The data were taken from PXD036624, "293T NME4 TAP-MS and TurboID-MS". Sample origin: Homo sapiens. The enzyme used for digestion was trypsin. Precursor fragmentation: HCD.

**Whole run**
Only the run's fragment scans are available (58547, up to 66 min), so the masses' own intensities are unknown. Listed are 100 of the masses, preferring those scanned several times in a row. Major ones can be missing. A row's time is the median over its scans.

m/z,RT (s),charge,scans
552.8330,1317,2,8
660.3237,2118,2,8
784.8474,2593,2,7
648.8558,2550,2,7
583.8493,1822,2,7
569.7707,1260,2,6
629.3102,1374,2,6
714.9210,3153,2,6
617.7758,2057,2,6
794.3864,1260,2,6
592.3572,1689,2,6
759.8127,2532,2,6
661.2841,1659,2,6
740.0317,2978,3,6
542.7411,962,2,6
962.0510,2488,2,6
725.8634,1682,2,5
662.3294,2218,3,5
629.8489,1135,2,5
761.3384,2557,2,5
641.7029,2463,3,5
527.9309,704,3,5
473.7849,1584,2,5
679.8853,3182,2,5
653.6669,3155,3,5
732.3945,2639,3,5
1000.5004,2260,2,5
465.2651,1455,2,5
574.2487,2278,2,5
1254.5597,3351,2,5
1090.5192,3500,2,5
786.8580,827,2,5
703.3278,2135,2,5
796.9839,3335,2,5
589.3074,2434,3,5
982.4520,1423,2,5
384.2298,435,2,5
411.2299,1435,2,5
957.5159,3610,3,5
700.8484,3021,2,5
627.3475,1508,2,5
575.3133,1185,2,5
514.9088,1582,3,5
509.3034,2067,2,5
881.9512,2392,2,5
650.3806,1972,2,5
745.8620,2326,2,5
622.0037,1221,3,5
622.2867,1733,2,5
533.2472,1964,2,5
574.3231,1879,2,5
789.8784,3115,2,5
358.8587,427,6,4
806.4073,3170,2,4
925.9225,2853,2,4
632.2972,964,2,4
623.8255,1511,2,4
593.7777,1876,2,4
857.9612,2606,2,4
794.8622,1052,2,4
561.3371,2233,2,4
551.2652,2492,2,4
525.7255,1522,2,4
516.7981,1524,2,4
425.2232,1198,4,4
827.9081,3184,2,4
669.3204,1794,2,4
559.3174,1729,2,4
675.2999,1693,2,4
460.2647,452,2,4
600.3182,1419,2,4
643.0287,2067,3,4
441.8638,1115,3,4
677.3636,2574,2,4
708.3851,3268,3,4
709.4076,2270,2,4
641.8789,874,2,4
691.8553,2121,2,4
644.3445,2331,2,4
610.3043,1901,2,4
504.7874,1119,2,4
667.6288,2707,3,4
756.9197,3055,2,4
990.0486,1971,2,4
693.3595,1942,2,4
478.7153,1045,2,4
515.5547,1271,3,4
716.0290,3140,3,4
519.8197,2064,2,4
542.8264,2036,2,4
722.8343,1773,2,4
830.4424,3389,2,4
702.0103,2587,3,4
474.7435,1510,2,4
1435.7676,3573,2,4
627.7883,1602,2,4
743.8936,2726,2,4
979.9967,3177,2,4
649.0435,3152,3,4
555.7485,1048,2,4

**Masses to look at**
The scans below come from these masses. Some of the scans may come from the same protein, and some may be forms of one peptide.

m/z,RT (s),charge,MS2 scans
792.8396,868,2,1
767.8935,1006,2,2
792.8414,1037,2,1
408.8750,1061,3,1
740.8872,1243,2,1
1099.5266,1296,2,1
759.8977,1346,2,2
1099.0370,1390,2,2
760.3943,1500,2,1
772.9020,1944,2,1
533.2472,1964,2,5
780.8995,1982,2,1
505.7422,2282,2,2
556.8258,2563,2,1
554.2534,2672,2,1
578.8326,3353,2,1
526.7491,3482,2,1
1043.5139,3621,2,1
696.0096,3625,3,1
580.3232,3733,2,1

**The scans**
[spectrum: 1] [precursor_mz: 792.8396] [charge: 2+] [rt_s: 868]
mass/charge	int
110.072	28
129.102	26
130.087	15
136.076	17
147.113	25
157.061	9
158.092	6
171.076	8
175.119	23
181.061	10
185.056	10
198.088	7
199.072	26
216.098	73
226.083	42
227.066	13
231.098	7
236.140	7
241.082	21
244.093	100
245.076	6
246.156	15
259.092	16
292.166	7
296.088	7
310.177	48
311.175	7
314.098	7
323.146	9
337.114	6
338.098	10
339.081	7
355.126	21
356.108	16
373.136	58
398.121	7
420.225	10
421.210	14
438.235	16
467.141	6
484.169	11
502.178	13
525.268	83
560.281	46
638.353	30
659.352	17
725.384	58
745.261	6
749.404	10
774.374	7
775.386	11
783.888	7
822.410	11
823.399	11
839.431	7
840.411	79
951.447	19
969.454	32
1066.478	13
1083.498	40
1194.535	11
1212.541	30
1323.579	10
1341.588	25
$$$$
Putative peptide: NEEENEN(deam)SISQYK (prob. 99%)
Protein: Small ribosomal subunit protein mS35 (MRPS35, P82673)
Labelled peaks: y(1)-H2O (129.102), y(1)-NH3 (130.087), Imm-Y (136.076), y(1) (147.113), a(2) (216.098), b(2)-H2O (226.083), b(2)-NH3 (227.066), internal EE-CO (231.098), internal EE-H2O (241.082), b(2) (244.093), internal EN(deam) (245.076), internal EE (259.092), y(2)-H2O (292.166), y(2) (310.177), b(3)-H2O (355.126), b(3)-NH3 (356.108), b(3) (373.136), y(3)-H2O (420.225), y(3)-NH3 (421.210), y(3) (438.235), b(4)-H2O (484.169), b(4) (502.178), y(4) (525.268), y(5) (638.353), y(6) (725.384), b(6) (745.261), y(7) (840.411), y(8)-H2O (951.447), y(8) (969.454), y(9)-NH3 (1066.478), y(9) (1083.498), y(10)-H2O (1194.535), y(10) (1212.541), y(11)-H2O (1323.579), y(11) (1341.588)

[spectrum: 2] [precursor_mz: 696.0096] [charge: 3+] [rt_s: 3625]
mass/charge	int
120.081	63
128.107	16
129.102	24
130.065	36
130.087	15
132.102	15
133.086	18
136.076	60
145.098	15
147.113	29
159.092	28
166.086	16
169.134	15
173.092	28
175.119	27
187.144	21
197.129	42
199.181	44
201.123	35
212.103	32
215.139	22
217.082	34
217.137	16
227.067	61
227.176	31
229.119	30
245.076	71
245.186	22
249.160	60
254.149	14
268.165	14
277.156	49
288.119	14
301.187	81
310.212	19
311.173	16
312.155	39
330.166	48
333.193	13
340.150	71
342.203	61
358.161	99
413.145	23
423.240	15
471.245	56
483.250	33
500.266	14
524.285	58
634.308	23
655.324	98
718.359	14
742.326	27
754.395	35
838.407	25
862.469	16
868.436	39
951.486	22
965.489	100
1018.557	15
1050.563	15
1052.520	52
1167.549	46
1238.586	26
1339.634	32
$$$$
Putative peptide: (ac)-DSIIYLTADSPNVMTTFR (prob. 85%)
Protein: tRNA methyltransferase 10 homolog C (TRMT10C, Q7L0Y3)
Labelled peaks: Imm-F (120.081), Imm-Y (136.076), internal TA-CO (145.098), internal TA (173.092), y(1) (175.119), internal LT-CO (187.144), internal LT-H2O (197.129), internal II-CO (199.181), internal SI (201.123), internal PN (212.103), internal LT (215.139), a(2) (217.082), b(2)-H2O (227.067), internal II (227.176), b(2) (245.076), internal IY-CO (249.160), internal IY (277.156), internal TAD (288.119), internal PNV (311.173), a(3) (330.166), b(3)-H2O (340.150), b(3) (358.161), y(3) (423.240), b(4) (471.245), y(8)²⁺ (483.250), y(4) (524.285), b(5) (634.308), y(5) (655.324), y(6) (754.395), y(7) (868.436), y(8) (965.489), y(9) (1052.520), y(10) (1167.549), y(11) (1238.586), y(12) (1339.634)

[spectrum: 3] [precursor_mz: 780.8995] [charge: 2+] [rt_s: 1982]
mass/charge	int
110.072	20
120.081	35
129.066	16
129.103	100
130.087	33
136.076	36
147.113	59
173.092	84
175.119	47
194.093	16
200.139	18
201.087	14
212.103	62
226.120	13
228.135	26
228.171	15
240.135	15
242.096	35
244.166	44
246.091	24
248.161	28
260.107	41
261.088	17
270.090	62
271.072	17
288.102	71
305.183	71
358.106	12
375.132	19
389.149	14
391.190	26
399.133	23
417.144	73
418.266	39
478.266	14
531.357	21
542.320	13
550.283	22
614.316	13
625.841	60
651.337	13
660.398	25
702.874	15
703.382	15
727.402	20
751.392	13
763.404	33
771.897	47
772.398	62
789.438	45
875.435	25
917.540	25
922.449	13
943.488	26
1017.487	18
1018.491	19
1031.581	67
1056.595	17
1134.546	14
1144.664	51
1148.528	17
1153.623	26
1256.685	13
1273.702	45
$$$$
Putative peptide: (ac)-NMEINKEELLGTK (prob. 85%)
Protein: Small ribosomal subunit protein mS35 (MRPS35, P82673)
Labelled peaks: a(1) (129.066), y(1)-H2O (129.103), y(1)-NH3 (130.087), y(1) (147.113), internal IN-CO (200.139), internal IN (228.135), y(2) (248.161), a(2) (260.107), b(2)-H2O (270.090), b(2) (288.102), y(3) (305.183), a(3) (389.149), b(3)-H2O (399.133), b(3) (417.144), y(4) (418.266), y(5) (531.357), y(6) (660.398), y(12)²⁺ (702.874), y(12)²⁺+i (703.382), p-H2O²⁺ (771.897), p-H2O²⁺+i (772.398), y(7) (789.438), y(8) (917.540), y(9) (1031.581), y(10) (1144.664), y(11)-NH3 (1256.685), y(11) (1273.702)

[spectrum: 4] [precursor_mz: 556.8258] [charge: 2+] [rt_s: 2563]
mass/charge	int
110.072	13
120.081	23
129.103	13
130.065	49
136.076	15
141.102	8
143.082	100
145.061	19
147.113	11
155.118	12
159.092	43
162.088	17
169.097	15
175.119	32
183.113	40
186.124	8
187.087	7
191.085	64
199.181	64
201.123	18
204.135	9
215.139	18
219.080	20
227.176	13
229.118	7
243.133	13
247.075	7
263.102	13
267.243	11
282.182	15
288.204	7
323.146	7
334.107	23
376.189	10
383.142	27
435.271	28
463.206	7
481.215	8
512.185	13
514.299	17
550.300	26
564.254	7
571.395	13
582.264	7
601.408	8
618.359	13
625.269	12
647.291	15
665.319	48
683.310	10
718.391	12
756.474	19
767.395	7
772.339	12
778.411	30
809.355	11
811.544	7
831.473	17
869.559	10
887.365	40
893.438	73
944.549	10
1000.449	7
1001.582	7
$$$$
Putative peptide: (+26)-VGVIGFPNVGK (prob. 35%)
Protein: Guanine nucleotide-binding protein-like 3 (GNL3, Q9BVP2), if the peptide is right
Labelled peaks: Imm-F (120.081), y(1)-H2O (129.103), y(1) (147.113), a(2) (155.118), b(2) (183.113), y(2)-H2O (186.124), y(2) (204.135), b(3) (282.182), y(5) (514.299), y(7) (718.391), y(8) (831.473)

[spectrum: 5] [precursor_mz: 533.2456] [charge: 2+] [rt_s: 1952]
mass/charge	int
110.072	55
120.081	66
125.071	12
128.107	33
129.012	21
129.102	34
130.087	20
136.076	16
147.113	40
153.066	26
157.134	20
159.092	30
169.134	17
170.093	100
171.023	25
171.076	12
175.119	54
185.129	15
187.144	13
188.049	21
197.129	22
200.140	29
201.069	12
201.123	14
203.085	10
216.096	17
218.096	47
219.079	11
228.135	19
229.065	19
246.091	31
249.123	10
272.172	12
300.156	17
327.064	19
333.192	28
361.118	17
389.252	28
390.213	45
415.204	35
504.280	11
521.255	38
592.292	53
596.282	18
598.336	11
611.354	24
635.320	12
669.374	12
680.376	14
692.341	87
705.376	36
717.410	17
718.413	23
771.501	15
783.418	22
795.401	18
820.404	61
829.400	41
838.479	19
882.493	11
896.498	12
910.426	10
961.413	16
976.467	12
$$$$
Putative peptide: NMDIAMGWK (prob. 99%)
Protein: tRNA methyltransferase 10 homolog C (TRMT10C, Q7L0Y3)
Labelled peaks: y(1)-H2O (129.102), y(1)-NH3 (130.087), y(1) (147.113), Imm-W (159.092), a(2) (218.096), b(2)-NH3 (229.065), b(2) (246.091), internal DIA (300.156), y(2) (333.192), b(3) (361.118), y(3) (390.213), y(4) (521.255), y(5) (592.292), y(6) (705.376), y(7) (820.404)

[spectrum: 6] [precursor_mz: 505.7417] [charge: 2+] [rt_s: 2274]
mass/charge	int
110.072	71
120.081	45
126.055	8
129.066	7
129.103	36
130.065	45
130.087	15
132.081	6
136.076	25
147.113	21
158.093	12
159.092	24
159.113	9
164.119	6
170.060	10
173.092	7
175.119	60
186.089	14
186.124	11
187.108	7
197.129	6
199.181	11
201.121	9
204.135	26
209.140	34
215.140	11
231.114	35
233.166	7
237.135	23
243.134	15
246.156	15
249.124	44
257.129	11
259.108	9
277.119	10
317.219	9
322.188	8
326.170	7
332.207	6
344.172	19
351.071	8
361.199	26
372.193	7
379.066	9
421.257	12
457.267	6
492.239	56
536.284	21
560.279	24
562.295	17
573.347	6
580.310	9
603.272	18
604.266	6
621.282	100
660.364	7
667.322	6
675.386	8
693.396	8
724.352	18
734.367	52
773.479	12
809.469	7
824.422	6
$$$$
Putative peptide: EFIEMWR (prob. 99%)
Protein: tRNA methyltransferase 10 homolog C (TRMT10C, Q7L0Y3)
Labelled peaks: Imm-F (120.081), y(1)-NH3 (158.093), Imm-W (159.092), y(1) (175.119), internal IE-CO (215.140), internal IE (243.134), a(2) (249.124), b(2)-H2O (259.108), b(2) (277.119), y(2)-NH3 (344.172), y(2) (361.199), b(3)-H2O (372.193), y(3) (492.239), y(4)-H2O (603.272), y(4) (621.282), y(5) (734.367)

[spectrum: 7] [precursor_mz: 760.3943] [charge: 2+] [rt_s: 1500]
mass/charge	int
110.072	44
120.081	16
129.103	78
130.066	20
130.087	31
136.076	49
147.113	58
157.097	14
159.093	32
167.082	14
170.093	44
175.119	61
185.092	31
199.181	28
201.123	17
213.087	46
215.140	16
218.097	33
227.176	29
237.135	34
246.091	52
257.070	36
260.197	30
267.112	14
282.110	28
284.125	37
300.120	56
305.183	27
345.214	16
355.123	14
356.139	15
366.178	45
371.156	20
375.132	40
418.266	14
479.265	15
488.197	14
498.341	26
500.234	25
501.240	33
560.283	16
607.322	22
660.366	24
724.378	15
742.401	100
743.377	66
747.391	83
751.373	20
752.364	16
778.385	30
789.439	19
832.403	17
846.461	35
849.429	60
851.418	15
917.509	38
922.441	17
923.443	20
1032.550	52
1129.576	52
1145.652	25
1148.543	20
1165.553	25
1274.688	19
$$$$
Relative to scan 3, this peptide measures about 41.01 Da lighter. Shared peaks include that scan's y(1), y(3), y(4) and y(7).
Putative peptide: NMEIN(deam)KEELLGTK (prob. 85%)
Protein: Small ribosomal subunit protein mS35 (MRPS35, P82673)
Labelled peaks: y(1)-H2O (129.103), y(1)-NH3 (130.087), y(1) (147.113), a(2) (218.097), b(2) (246.091), y(3) (305.183), b(6)²⁺ (366.178), b(3) (375.132), y(4) (418.266), p-H2O²⁺ (751.373), y(7) (789.439), y(9) (1032.550), y(10) (1145.652), y(11) (1274.688)

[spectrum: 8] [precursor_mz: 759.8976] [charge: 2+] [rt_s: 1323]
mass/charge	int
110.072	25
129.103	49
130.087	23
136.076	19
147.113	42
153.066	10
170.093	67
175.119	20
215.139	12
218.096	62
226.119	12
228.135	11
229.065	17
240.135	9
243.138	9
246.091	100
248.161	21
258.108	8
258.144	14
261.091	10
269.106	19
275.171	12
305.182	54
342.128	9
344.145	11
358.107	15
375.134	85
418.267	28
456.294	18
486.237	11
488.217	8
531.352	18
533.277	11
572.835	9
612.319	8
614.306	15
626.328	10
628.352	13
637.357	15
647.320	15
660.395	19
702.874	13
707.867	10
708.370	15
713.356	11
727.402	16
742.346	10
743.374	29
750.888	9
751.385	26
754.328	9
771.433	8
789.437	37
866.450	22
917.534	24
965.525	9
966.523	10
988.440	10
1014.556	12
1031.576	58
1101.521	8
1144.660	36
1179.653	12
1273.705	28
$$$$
Relative to scan 7, the neutral mass is about 0.99 Da lighter. Shared peaks include that scan's b(2), b(3), y(1), y(3), y(4) and y(7). Moved by the same mass: that scan's y(9) to 1031.576, y(10) to 1144.660, y(11) to 1273.705.
Putative peptide: NMEINKEELLGTK (prob. 99%)
Protein: Small ribosomal subunit protein mS35 (MRPS35, P82673)
Labelled peaks: y(1)-H2O (129.103), y(1)-NH3 (130.087), y(1) (147.113), a(2) (218.096), internal IN (228.135), b(2)-NH3 (229.065), internal KE-H2O (240.135), b(2) (246.091), y(2) (248.161), internal KE (258.144), internal ME (261.091), y(3) (305.182), b(3)-NH3 (358.107), b(3) (375.134), y(4) (418.267), b(4) (488.217), y(5) (531.352), y(10)²⁺ (572.835), y(11)-H2O²⁺ (628.352), y(11)²⁺ (637.357), y(6) (660.395), y(12)²⁺ (702.874), p-H2O²⁺ (750.888), p-NH3²⁺ (751.385), y(7)-H2O (771.433), y(7) (789.437), y(8) (917.534), b(8) (988.440), y(9)-NH3 (1014.556), y(9) (1031.576), b(9) (1101.521), y(10) (1144.660), y(11) (1273.705)

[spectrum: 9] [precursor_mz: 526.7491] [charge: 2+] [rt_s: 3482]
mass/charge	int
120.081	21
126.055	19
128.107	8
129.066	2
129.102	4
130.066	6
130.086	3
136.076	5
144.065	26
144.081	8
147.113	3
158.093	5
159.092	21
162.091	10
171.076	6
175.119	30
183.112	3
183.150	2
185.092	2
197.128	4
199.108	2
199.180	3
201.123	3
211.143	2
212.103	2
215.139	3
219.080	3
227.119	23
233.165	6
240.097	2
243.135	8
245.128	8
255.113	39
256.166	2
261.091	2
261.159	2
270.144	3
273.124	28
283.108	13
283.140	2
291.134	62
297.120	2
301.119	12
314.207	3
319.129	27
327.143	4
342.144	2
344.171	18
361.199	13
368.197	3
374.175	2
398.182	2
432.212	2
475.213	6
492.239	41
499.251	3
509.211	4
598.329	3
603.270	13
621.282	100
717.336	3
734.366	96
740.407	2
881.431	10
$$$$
Relative to scan 6, the neutral mass is about 42.01 Da heavier. Shared peaks include scan 6's y(1), y(2), y(3), y(4) and y(5). Moved by the same mass: that scan's b(2) to 319.129.
Putative peptide: (ac)-EFIEMWR (prob. 90%)
Protein: tRNA methyltransferase 10 homolog C (TRMT10C, Q7L0Y3)
Labelled peaks: Imm-F (120.081), a(1) (144.065), y(1)-NH3 (158.093), Imm-W (159.092), y(1) (175.119), internal IE-CO (215.139), internal FI-CO (233.165), internal IE (243.135), internal EM (261.091), internal FI (261.159), a(2) (291.134), b(2)-H2O (301.119), b(2) (319.129), y(2)-NH3 (344.171), y(2) (361.199), internal IEM (374.175), b(3) (432.212), y(3)-NH3 (475.213), y(3) (492.239), y(4)-H2O (603.270), y(4) (621.282), y(5)-NH3 (717.336), y(5) (734.366), y(6) (881.431)

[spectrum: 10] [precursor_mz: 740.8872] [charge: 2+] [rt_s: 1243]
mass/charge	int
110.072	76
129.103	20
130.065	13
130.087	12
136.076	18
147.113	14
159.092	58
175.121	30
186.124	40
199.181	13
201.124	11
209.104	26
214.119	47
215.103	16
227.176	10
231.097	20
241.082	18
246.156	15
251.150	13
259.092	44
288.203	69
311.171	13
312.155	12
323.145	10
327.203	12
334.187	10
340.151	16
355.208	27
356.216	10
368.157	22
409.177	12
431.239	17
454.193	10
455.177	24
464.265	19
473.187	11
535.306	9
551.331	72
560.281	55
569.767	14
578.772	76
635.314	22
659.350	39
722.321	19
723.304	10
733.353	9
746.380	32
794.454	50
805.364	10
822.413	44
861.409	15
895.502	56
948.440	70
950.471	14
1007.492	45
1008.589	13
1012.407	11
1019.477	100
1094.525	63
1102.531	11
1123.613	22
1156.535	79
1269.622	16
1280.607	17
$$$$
Putative peptide: EEVDLTGSVPVHAK (prob. 99%)
Protein: Leucine--tRNA ligase, mitochondrial (LARS2, Q15031)
Labelled peaks: Imm-H (110.072), y(1)-H2O (129.103), y(1)-NH3 (130.087), y(1) (147.113), y(2)-NH3 (201.124), a(2) (231.097), b(2)-H2O (241.082), b(2) (259.092), internal PVH (334.187), b(3)-H2O (340.151), y(3) (355.208), b(4)-H2O (455.177), b(4) (473.187), y(5) (551.331), y(8) (794.454), y(9) (895.502), y(10) (1008.589), y(11) (1123.613)
Likely also present: NVIHASDSVEGAQR (2+, m/z 741.87): y(1) (175.121), b(2) (214.119), b(3) (327.203), y(4) (431.239), b(4) (464.265), y(5) (560.281), y(6) (659.350), y(7) (746.380), y(8) (861.409), y(9) (948.440), y(10) (1019.477), y(11) (1156.535), y(12) (1269.622)

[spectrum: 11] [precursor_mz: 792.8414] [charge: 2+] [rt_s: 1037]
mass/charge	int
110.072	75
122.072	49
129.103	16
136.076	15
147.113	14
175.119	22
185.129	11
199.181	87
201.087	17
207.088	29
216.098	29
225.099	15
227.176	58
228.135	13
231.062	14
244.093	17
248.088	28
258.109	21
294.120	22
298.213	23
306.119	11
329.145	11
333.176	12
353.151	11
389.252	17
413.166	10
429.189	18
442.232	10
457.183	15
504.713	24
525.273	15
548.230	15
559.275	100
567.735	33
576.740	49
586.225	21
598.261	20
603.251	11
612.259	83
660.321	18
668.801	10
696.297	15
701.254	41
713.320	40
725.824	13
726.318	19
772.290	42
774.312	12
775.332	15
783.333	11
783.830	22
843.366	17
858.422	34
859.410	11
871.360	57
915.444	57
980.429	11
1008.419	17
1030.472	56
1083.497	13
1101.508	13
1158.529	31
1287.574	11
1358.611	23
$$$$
Putative peptide: NEEEN(deam)ENSISQYK (prob. 20%); NEEENEN(deam)SISQYK (prob. 15%)
Too few site-determining ions to place the modification firmly.
Protein: Small ribosomal subunit protein mS35 (MRPS35, P82673), if the peptide is right
Labelled peaks for the leading candidate: y(1)-H2O (129.103), Imm-Y (136.076), y(1) (147.113), a(2) (216.098), b(2) (244.093), y(4) (525.273), y(10)-NH3²⁺ (598.261), p-H2O²⁺ (783.830), y(9) (1083.497)

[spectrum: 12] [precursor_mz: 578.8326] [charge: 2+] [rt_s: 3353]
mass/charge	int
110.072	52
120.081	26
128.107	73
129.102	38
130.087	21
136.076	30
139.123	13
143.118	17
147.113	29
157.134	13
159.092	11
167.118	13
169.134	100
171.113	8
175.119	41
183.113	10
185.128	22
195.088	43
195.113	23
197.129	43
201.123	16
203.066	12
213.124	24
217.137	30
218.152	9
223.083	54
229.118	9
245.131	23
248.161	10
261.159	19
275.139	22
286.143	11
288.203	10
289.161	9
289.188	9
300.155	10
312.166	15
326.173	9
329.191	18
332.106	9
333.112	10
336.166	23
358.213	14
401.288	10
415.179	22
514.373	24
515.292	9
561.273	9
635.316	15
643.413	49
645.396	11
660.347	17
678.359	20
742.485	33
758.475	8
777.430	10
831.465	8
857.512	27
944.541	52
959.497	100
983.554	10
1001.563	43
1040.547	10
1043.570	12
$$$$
Putative peptide: (ac)-IGSDVELLLR (prob. 80%)
Protein: Complex III assembly factor LYRM7 (LYRM7, Q5U5X0), if the peptide is right
Labelled peaks: a(1) (128.107), y(1) (175.119), a(2) (185.128), b(2)-H2O (195.113), b(2) (213.124), y(2) (288.203), b(3) (300.155), y(3) (401.288), b(4) (415.179), y(4) (514.373), y(5) (643.413), y(6) (742.485), y(7) (857.512), y(8) (944.541), y(9)-H2O (983.554), y(9) (1001.563)

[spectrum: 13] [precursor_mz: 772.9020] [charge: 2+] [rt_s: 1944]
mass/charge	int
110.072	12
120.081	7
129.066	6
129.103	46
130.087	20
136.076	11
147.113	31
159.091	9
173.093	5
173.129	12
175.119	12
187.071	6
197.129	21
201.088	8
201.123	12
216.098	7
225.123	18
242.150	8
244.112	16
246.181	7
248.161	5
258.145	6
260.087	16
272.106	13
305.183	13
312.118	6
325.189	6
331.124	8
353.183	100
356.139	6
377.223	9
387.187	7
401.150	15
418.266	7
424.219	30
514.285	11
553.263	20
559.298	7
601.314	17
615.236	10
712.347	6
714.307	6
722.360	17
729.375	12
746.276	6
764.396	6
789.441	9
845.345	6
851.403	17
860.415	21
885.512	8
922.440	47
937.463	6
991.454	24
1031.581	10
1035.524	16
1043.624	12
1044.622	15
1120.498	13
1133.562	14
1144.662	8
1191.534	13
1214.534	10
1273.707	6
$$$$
Compared with scan 8, this peptide measures about 26.01 Da heavier. The peaks in common include that scan's y(1), y(2), y(3), y(4), y(7), y(9), y(10) and y(11). Shifted by that mass: that scan's b(2) to 272.106, b(3) to 401.150.
Putative peptide: (+26)-NMEINKEELLGTK (prob. 90%)
Protein: Small ribosomal subunit protein mS35 (MRPS35, P82673)
Labelled peaks: y(1)-H2O (129.103), y(1)-NH3 (130.087), y(1) (147.113), a(2) (244.112), y(2) (248.161), b(2) (272.106), y(3) (305.183), b(3) (401.150), y(4) (418.266), p-NH3²⁺ (764.396), y(7) (789.441), y(9) (1031.581), y(10) (1144.662), y(11) (1273.707)

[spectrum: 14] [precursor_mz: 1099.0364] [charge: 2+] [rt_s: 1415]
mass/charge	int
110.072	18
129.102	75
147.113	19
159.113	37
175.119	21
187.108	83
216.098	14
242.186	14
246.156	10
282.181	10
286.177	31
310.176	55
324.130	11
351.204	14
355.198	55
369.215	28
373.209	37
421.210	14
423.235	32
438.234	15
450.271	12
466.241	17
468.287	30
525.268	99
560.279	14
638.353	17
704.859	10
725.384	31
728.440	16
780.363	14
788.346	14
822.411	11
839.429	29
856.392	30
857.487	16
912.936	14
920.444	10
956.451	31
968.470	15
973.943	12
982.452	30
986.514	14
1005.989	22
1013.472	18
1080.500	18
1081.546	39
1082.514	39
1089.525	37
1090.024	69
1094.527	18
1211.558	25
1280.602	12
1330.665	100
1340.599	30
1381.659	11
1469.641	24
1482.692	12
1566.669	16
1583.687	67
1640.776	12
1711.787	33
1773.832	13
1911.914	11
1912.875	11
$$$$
Compared with scan 1, the neutral mass is about 612.39 Da heavier. Recurring here: scan 1's y(1), y(2), y(3), y(4), y(5) and y(6).
Putative peptide: SVVSLKNEEENENSISQYK (prob. 99%)
Protein: Small ribosomal subunit protein mS35 (MRPS35, P82673)
Labelled peaks: y(1)-H2O (129.102), y(1) (147.113), a(2) (159.113), b(2) (187.108), internal SQ (216.098), internal LK (242.186), b(3) (286.177), y(2) (310.176), b(4)-H2O (355.198), b(4) (373.209), y(3)-NH3 (421.210), y(3) (438.234), b(5)-H2O (468.287), y(4) (525.268), y(5) (638.353), y(6) (725.384), b(14)²⁺ (780.363), y(7) (839.429), y(14)²⁺ (856.392), y(15)²⁺ (912.936), y(16)²⁺ (956.451), y(8) (968.470), b(9) (986.514), y(17)²⁺ (1005.989), y(9) (1082.514), p-H2O²⁺ (1090.024), y(10) (1211.558), y(11) (1340.599), y(12) (1469.641), y(13)-NH3 (1566.669), y(13) (1583.687), y(14) (1711.787)

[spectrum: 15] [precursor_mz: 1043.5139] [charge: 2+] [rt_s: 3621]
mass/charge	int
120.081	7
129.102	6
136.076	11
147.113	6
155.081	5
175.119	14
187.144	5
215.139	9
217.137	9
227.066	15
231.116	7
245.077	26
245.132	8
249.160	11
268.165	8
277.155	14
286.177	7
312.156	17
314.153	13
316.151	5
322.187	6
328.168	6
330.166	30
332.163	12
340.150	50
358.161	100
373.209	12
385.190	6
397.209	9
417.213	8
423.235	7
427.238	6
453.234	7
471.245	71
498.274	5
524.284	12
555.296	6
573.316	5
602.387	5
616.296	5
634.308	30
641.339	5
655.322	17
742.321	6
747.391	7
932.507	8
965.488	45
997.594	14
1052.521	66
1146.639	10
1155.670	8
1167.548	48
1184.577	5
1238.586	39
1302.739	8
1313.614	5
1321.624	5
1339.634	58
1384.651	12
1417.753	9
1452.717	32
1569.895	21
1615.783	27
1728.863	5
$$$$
The same neutral mass as scan 2, in a different charge state and at about the same time. Recurring here: scan 2's y(3), y(4), y(5), y(8), y(9), y(10), y(11) and y(12).
Putative peptide: (ac)-DSIIYLTADSPNVMTTFR (prob. 75%)
Protein: tRNA methyltransferase 10 homolog C (TRMT10C, Q7L0Y3), if the peptide is right
Labelled peaks: Imm-F (120.081), Imm-Y (136.076), y(1) (175.119), internal LT-CO (187.144), internal LT (215.139), b(2)-H2O (227.066), internal VM (231.116), b(2) (245.077), internal IY-CO (249.160), internal LTA-H2O (268.165), internal IY (277.155), internal LTA (286.177), internal VMT-H2O (314.153), y(2) (322.187), a(3) (330.166), internal VMT (332.163), b(3)-H2O (340.150), b(3) (358.161), y(3) (423.235), b(4)-H2O (453.234), b(4) (471.245), y(4) (524.284), b(5)-H2O (616.296), b(5) (634.308), y(5) (655.322), b(6) (747.391), y(8) (965.488), y(9) (1052.521), y(10) (1167.548), y(11) (1238.586), y(12)-H2O (1321.624), y(12) (1339.634), y(13) (1452.717), y(14) (1615.783), y(15) (1728.863)

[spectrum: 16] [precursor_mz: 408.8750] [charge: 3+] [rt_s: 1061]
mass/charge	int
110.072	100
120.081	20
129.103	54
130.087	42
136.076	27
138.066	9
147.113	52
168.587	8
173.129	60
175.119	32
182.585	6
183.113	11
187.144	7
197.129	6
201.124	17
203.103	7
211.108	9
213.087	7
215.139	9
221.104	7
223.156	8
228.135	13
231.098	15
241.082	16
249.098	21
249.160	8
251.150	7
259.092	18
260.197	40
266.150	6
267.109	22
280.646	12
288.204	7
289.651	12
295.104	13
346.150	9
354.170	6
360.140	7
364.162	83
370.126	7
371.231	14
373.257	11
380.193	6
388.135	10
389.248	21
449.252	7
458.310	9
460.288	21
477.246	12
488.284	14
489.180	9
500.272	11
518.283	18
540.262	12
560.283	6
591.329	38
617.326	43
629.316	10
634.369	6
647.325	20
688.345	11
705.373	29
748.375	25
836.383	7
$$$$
Putative peptide: PEHITEEELK (prob. 99%)
Protein: tRNA methyltransferase 10 homolog C (TRMT10C, Q7L0Y3)
Labelled peaks: Imm-H (110.072), y(1)-H2O (129.103), y(1)-NH3 (130.087), y(1) (147.113), b(3)²⁺ (182.585), internal IT-CO (187.144), internal IT-H2O (197.129), internal TE-CO (203.103), internal TE-H2O (213.087), internal IT (215.139), internal HI-CO (223.156), internal TE (231.098), internal EE-H2O (241.082), internal EH-H2O (249.098), internal HI (251.150), internal EE (259.092), y(2) (260.197), internal EH (267.109), b(5)-H2O²⁺ (280.646), b(5)²⁺ (289.651), b(3)-H2O (346.150), b(6)²⁺ (354.170), internal TEE (360.140), b(3) (364.162), internal EEE-H2O (370.126), y(3)-H2O (371.231), internal EHI (380.193), internal EEE (388.135), a(4) (449.252), b(4) (477.246), internal TEEE (489.180), y(4)-H2O (500.272), y(4) (518.283), b(5)-H2O (560.283), y(5)-H2O (629.316), y(5) (647.325), y(6) (748.375), b(7) (836.383)

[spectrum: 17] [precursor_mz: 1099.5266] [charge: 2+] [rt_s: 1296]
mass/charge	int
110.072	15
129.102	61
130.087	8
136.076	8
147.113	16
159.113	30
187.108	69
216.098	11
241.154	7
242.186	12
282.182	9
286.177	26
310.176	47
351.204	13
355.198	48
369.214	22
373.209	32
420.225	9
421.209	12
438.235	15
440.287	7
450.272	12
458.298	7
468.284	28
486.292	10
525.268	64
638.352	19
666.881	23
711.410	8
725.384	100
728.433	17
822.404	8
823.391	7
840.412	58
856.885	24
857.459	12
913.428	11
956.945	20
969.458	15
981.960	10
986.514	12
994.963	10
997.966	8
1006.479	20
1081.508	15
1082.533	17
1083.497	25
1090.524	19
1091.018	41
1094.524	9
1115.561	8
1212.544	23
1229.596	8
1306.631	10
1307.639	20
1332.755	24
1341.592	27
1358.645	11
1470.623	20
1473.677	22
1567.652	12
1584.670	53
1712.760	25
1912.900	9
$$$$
Compared with scan 14, the neutral mass is about 0.98 Da heavier. Recurring here: scan 14's b(4), b(9), y(1), y(2), y(3), y(4), y(5) and y(6). Moved by the same mass: scan 14's y(7) to 840.412, y(8) to 969.458, y(9) to 1083.497, y(10) to 1212.544, y(11) to 1341.592.
Putative peptide: SVVSLKNEEENEN(deam)SISQYK (prob. 99%)
Protein: Small ribosomal subunit protein mS35 (MRPS35, P82673)
Labelled peaks: y(1)-H2O (129.102), y(1)-NH3 (130.087), Imm-Y (136.076), y(1) (147.113), a(2) (159.113), b(2) (187.108), internal SQ (216.098), internal LK (242.186), b(3) (286.177), y(2) (310.176), b(4)-H2O (355.198), b(4) (373.209), y(3)-H2O (420.225), y(3)-NH3 (421.209), y(3) (438.235), a(5) (458.298), b(5)-H2O (468.284), b(5) (486.292), y(4) (525.268), y(5) (638.352), b(7)-NH3 (711.410), y(6) (725.384), b(7) (728.433), y(7)-H2O (822.404), y(7)-NH3 (823.391), y(7) (840.412), y(14)²⁺ (856.885), y(15)²⁺ (913.428), y(16)²⁺ (956.945), y(8) (969.458), b(9) (986.514), y(17)-NH3²⁺ (997.966), y(17)²⁺ (1006.479), y(9) (1083.497), p-H2O²⁺ (1090.524), p-NH3²⁺ (1091.018), b(10) (1115.561), y(10) (1212.544), b(11) (1229.596), y(11) (1341.592), b(12) (1358.645), y(12) (1470.623), b(13) (1473.677), y(13)-NH3 (1567.652), y(13) (1584.670), y(14) (1712.760)

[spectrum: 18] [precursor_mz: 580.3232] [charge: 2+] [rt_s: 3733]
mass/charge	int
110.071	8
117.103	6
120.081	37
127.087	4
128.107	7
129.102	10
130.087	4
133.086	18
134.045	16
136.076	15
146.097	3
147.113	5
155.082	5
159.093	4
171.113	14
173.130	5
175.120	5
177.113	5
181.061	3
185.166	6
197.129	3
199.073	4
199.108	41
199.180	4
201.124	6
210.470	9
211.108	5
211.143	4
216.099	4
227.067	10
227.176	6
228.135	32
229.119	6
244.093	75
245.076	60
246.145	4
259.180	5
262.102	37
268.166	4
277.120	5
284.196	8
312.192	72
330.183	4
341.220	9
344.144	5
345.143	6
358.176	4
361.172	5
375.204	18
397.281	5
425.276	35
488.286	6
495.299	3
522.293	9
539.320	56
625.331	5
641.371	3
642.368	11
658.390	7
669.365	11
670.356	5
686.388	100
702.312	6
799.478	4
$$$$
Putative peptide: (+26)-TALINFLVQD (prob. 90%)
Protein: Leucine--tRNA ligase, mitochondrial (LARS2, Q15031)
Labelled peaks: Imm-F (120.081), y(1) (134.045), a(2) (171.113), b(2) (199.108), internal LI-CO (199.180), internal LI (227.176), internal IN (228.135), y(2)-H2O (244.093), y(2)-NH3 (245.076), y(2) (262.102), a(3) (284.196), b(3) (312.192), internal LIN (341.220), y(3)-NH3 (344.144), y(3) (361.172), internal INF (375.204), a(4) (397.281), b(4) (425.276), internal LINF (488.286), b(5)-NH3 (522.293), b(5) (539.320), a(6) (658.390), b(6)-NH3 (669.365), b(6) (686.388), b(7) (799.478)

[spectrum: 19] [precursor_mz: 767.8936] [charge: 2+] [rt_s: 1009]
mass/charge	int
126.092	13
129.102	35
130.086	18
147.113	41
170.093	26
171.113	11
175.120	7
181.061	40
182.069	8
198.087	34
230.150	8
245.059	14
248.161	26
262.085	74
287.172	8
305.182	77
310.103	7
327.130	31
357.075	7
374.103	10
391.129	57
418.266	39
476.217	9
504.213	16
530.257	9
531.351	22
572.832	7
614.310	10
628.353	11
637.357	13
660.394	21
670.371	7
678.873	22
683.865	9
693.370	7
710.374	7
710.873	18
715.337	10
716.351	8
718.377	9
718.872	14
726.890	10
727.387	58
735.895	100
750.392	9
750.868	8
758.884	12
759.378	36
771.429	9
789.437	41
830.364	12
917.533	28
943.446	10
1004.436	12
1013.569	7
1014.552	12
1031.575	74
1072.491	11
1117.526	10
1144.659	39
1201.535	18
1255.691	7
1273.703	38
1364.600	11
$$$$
Against scan 8, this peptide measures about 15.99 Da heavier. Recurring here: that scan's y(6), y(7), y(8), y(9), y(10), y(10)²⁺, y(11) and y(11)²⁺. Moved by the same mass: scan 8's b(2) to 262.085, b(3) to 391.129, b(4) to 504.213, b(8) to 1004.436, b(9) to 1117.526.
Putative peptide: NM(ox)EINKEELLGTK (prob. 99%)
Protein: Small ribosomal subunit protein mS35 (MRPS35, P82673)
Labelled peaks: y(1)-H2O (129.102), y(1)-NH3 (130.086), y(1) (147.113), internal LG (171.113), b(2)-CH4SO (198.087), y(2)-H2O (230.150), b(2)-NH3 (245.059), y(2) (248.161), b(2) (262.085), y(3)-H2O (287.172), y(3) (305.182), b(3)-CH4SO (327.130), b(3)-NH3 (374.103), b(3) (391.129), y(4) (418.266), a(4) (476.217), b(4) (504.213), y(5) (531.351), y(10)²⁺ (572.832), y(11)-H2O²⁺ (628.353), y(11)²⁺ (637.357), y(6) (660.394), y(12)-CH4SO²⁺ (678.873), y(12)²⁺ (710.873), p-CH4SO²⁺ (735.895), p-H2O²⁺ (758.884), p-NH3²⁺ (759.378), y(7)-H2O (771.429), y(7) (789.437), y(8) (917.533), b(8) (1004.436), y(9)-H2O (1013.569), y(9)-NH3 (1014.552), y(9) (1031.575), b(9) (1117.526), y(10) (1144.659), y(11)-H2O (1255.691), y(11) (1273.703)

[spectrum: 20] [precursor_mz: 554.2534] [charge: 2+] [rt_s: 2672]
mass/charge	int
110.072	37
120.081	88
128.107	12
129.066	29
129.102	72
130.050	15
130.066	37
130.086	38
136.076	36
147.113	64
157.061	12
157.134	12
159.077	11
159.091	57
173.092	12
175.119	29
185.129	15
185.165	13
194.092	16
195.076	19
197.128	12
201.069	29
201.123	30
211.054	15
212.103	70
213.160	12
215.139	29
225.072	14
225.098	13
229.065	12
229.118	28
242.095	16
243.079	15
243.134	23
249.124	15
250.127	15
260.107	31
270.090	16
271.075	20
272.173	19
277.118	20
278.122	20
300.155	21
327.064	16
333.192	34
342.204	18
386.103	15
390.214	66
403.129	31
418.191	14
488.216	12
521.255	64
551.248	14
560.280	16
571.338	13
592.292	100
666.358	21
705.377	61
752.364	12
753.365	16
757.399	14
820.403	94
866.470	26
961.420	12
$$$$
Relative to scan 5, this peptide measures about 42.02 Da heavier. Shared peaks include that scan's y(1), y(2), y(3), y(4), y(5), y(6) and y(7). Moved by the same mass: scan 5's b(3) to 403.129.
Putative peptide: (ac)-NMDIAMGWK (prob. 85%)
Protein: tRNA methyltransferase 10 homolog C (TRMT10C, Q7L0Y3)
Labelled peaks: a(1) (129.066), y(1)-H2O (129.102), y(1)-NH3 (130.086), y(1) (147.113), b(1) (157.061), internal IA-CO (157.134), Imm-W (159.091), internal IA (185.129), internal DI-CO (201.123), internal DI (229.118), a(2) (260.107), b(2)-H2O (270.090), b(2)-NH3 (271.075), internal DIA (300.155), y(2) (333.192), b(3)-NH3 (386.103), y(3) (390.214), b(3) (403.129), y(4) (521.255), y(5) (592.292), y(6) (705.377), y(7) (820.403)

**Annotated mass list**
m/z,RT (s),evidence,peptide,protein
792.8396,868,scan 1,NEEENEN(deam)SISQYK,MRPS35
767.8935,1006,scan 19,NM(ox)EINKEELLGTK,MRPS35
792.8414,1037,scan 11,NEEEN(deam)ENSISQYK (only a guess),"MRPS35, if the peptide is right"
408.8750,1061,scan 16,PEHITEEELK,TRMT10C
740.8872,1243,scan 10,EEVDLTGSVPVHAK,LARS2
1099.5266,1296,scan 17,SVVSLKNEEENEN(deam)SISQYK,MRPS35
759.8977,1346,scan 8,NMEINKEELLGTK,MRPS35
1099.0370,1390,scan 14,SVVSLKNEEENENSISQYK,MRPS35
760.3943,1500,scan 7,NMEIN(deam)KEELLGTK,MRPS35
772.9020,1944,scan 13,(+26)-NMEINKEELLGTK,MRPS35
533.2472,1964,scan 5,NMDIAMGWK,TRMT10C
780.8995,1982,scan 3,(ac)-NMEINKEELLGTK,MRPS35
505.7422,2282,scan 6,EFIEMWR,TRMT10C
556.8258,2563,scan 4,(+26)-VGVIGFPNVGK (only a guess),"GNL3, if the peptide is right"
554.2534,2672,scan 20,(ac)-NMDIAMGWK,TRMT10C
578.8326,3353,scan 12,(ac)-IGSDVELLLR (uncertain),"LYRM7, if the peptide is right"
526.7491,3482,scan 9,(ac)-EFIEMWR,TRMT10C
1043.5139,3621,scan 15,(ac)-DSIIYLTADSPNVMTTFR (uncertain),"TRMT10C, if the peptide is right"
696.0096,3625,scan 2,(ac)-DSIIYLTADSPNVMTTFR,TRMT10C
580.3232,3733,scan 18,(+26)-TALINFLVQD,LARS2

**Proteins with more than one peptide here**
- Scans 1, 3, 7, 8, 13, 14, 17 and 19: 3 peptides of Small ribosomal subunit protein mS35 (MRPS35, P82673). These scans cover residues 275-287 and 295-313 of its 323 residues. Scan 11 may belong here too.
- Scans 2, 5, 6, 9, 16 and 20: 4 peptides of tRNA methyltransferase 10 homolog C (TRMT10C, Q7L0Y3). These scans cover residues 96-102, 109-118, 186-194 and 285-302 of its 403 residues. Scan 15 may belong here too.
- Scans 10 and 18: 2 peptides of Leucine--tRNA ligase, mitochondrial (LARS2, Q15031). These scans cover residues 615-628 and 894-903 of its 903 residues.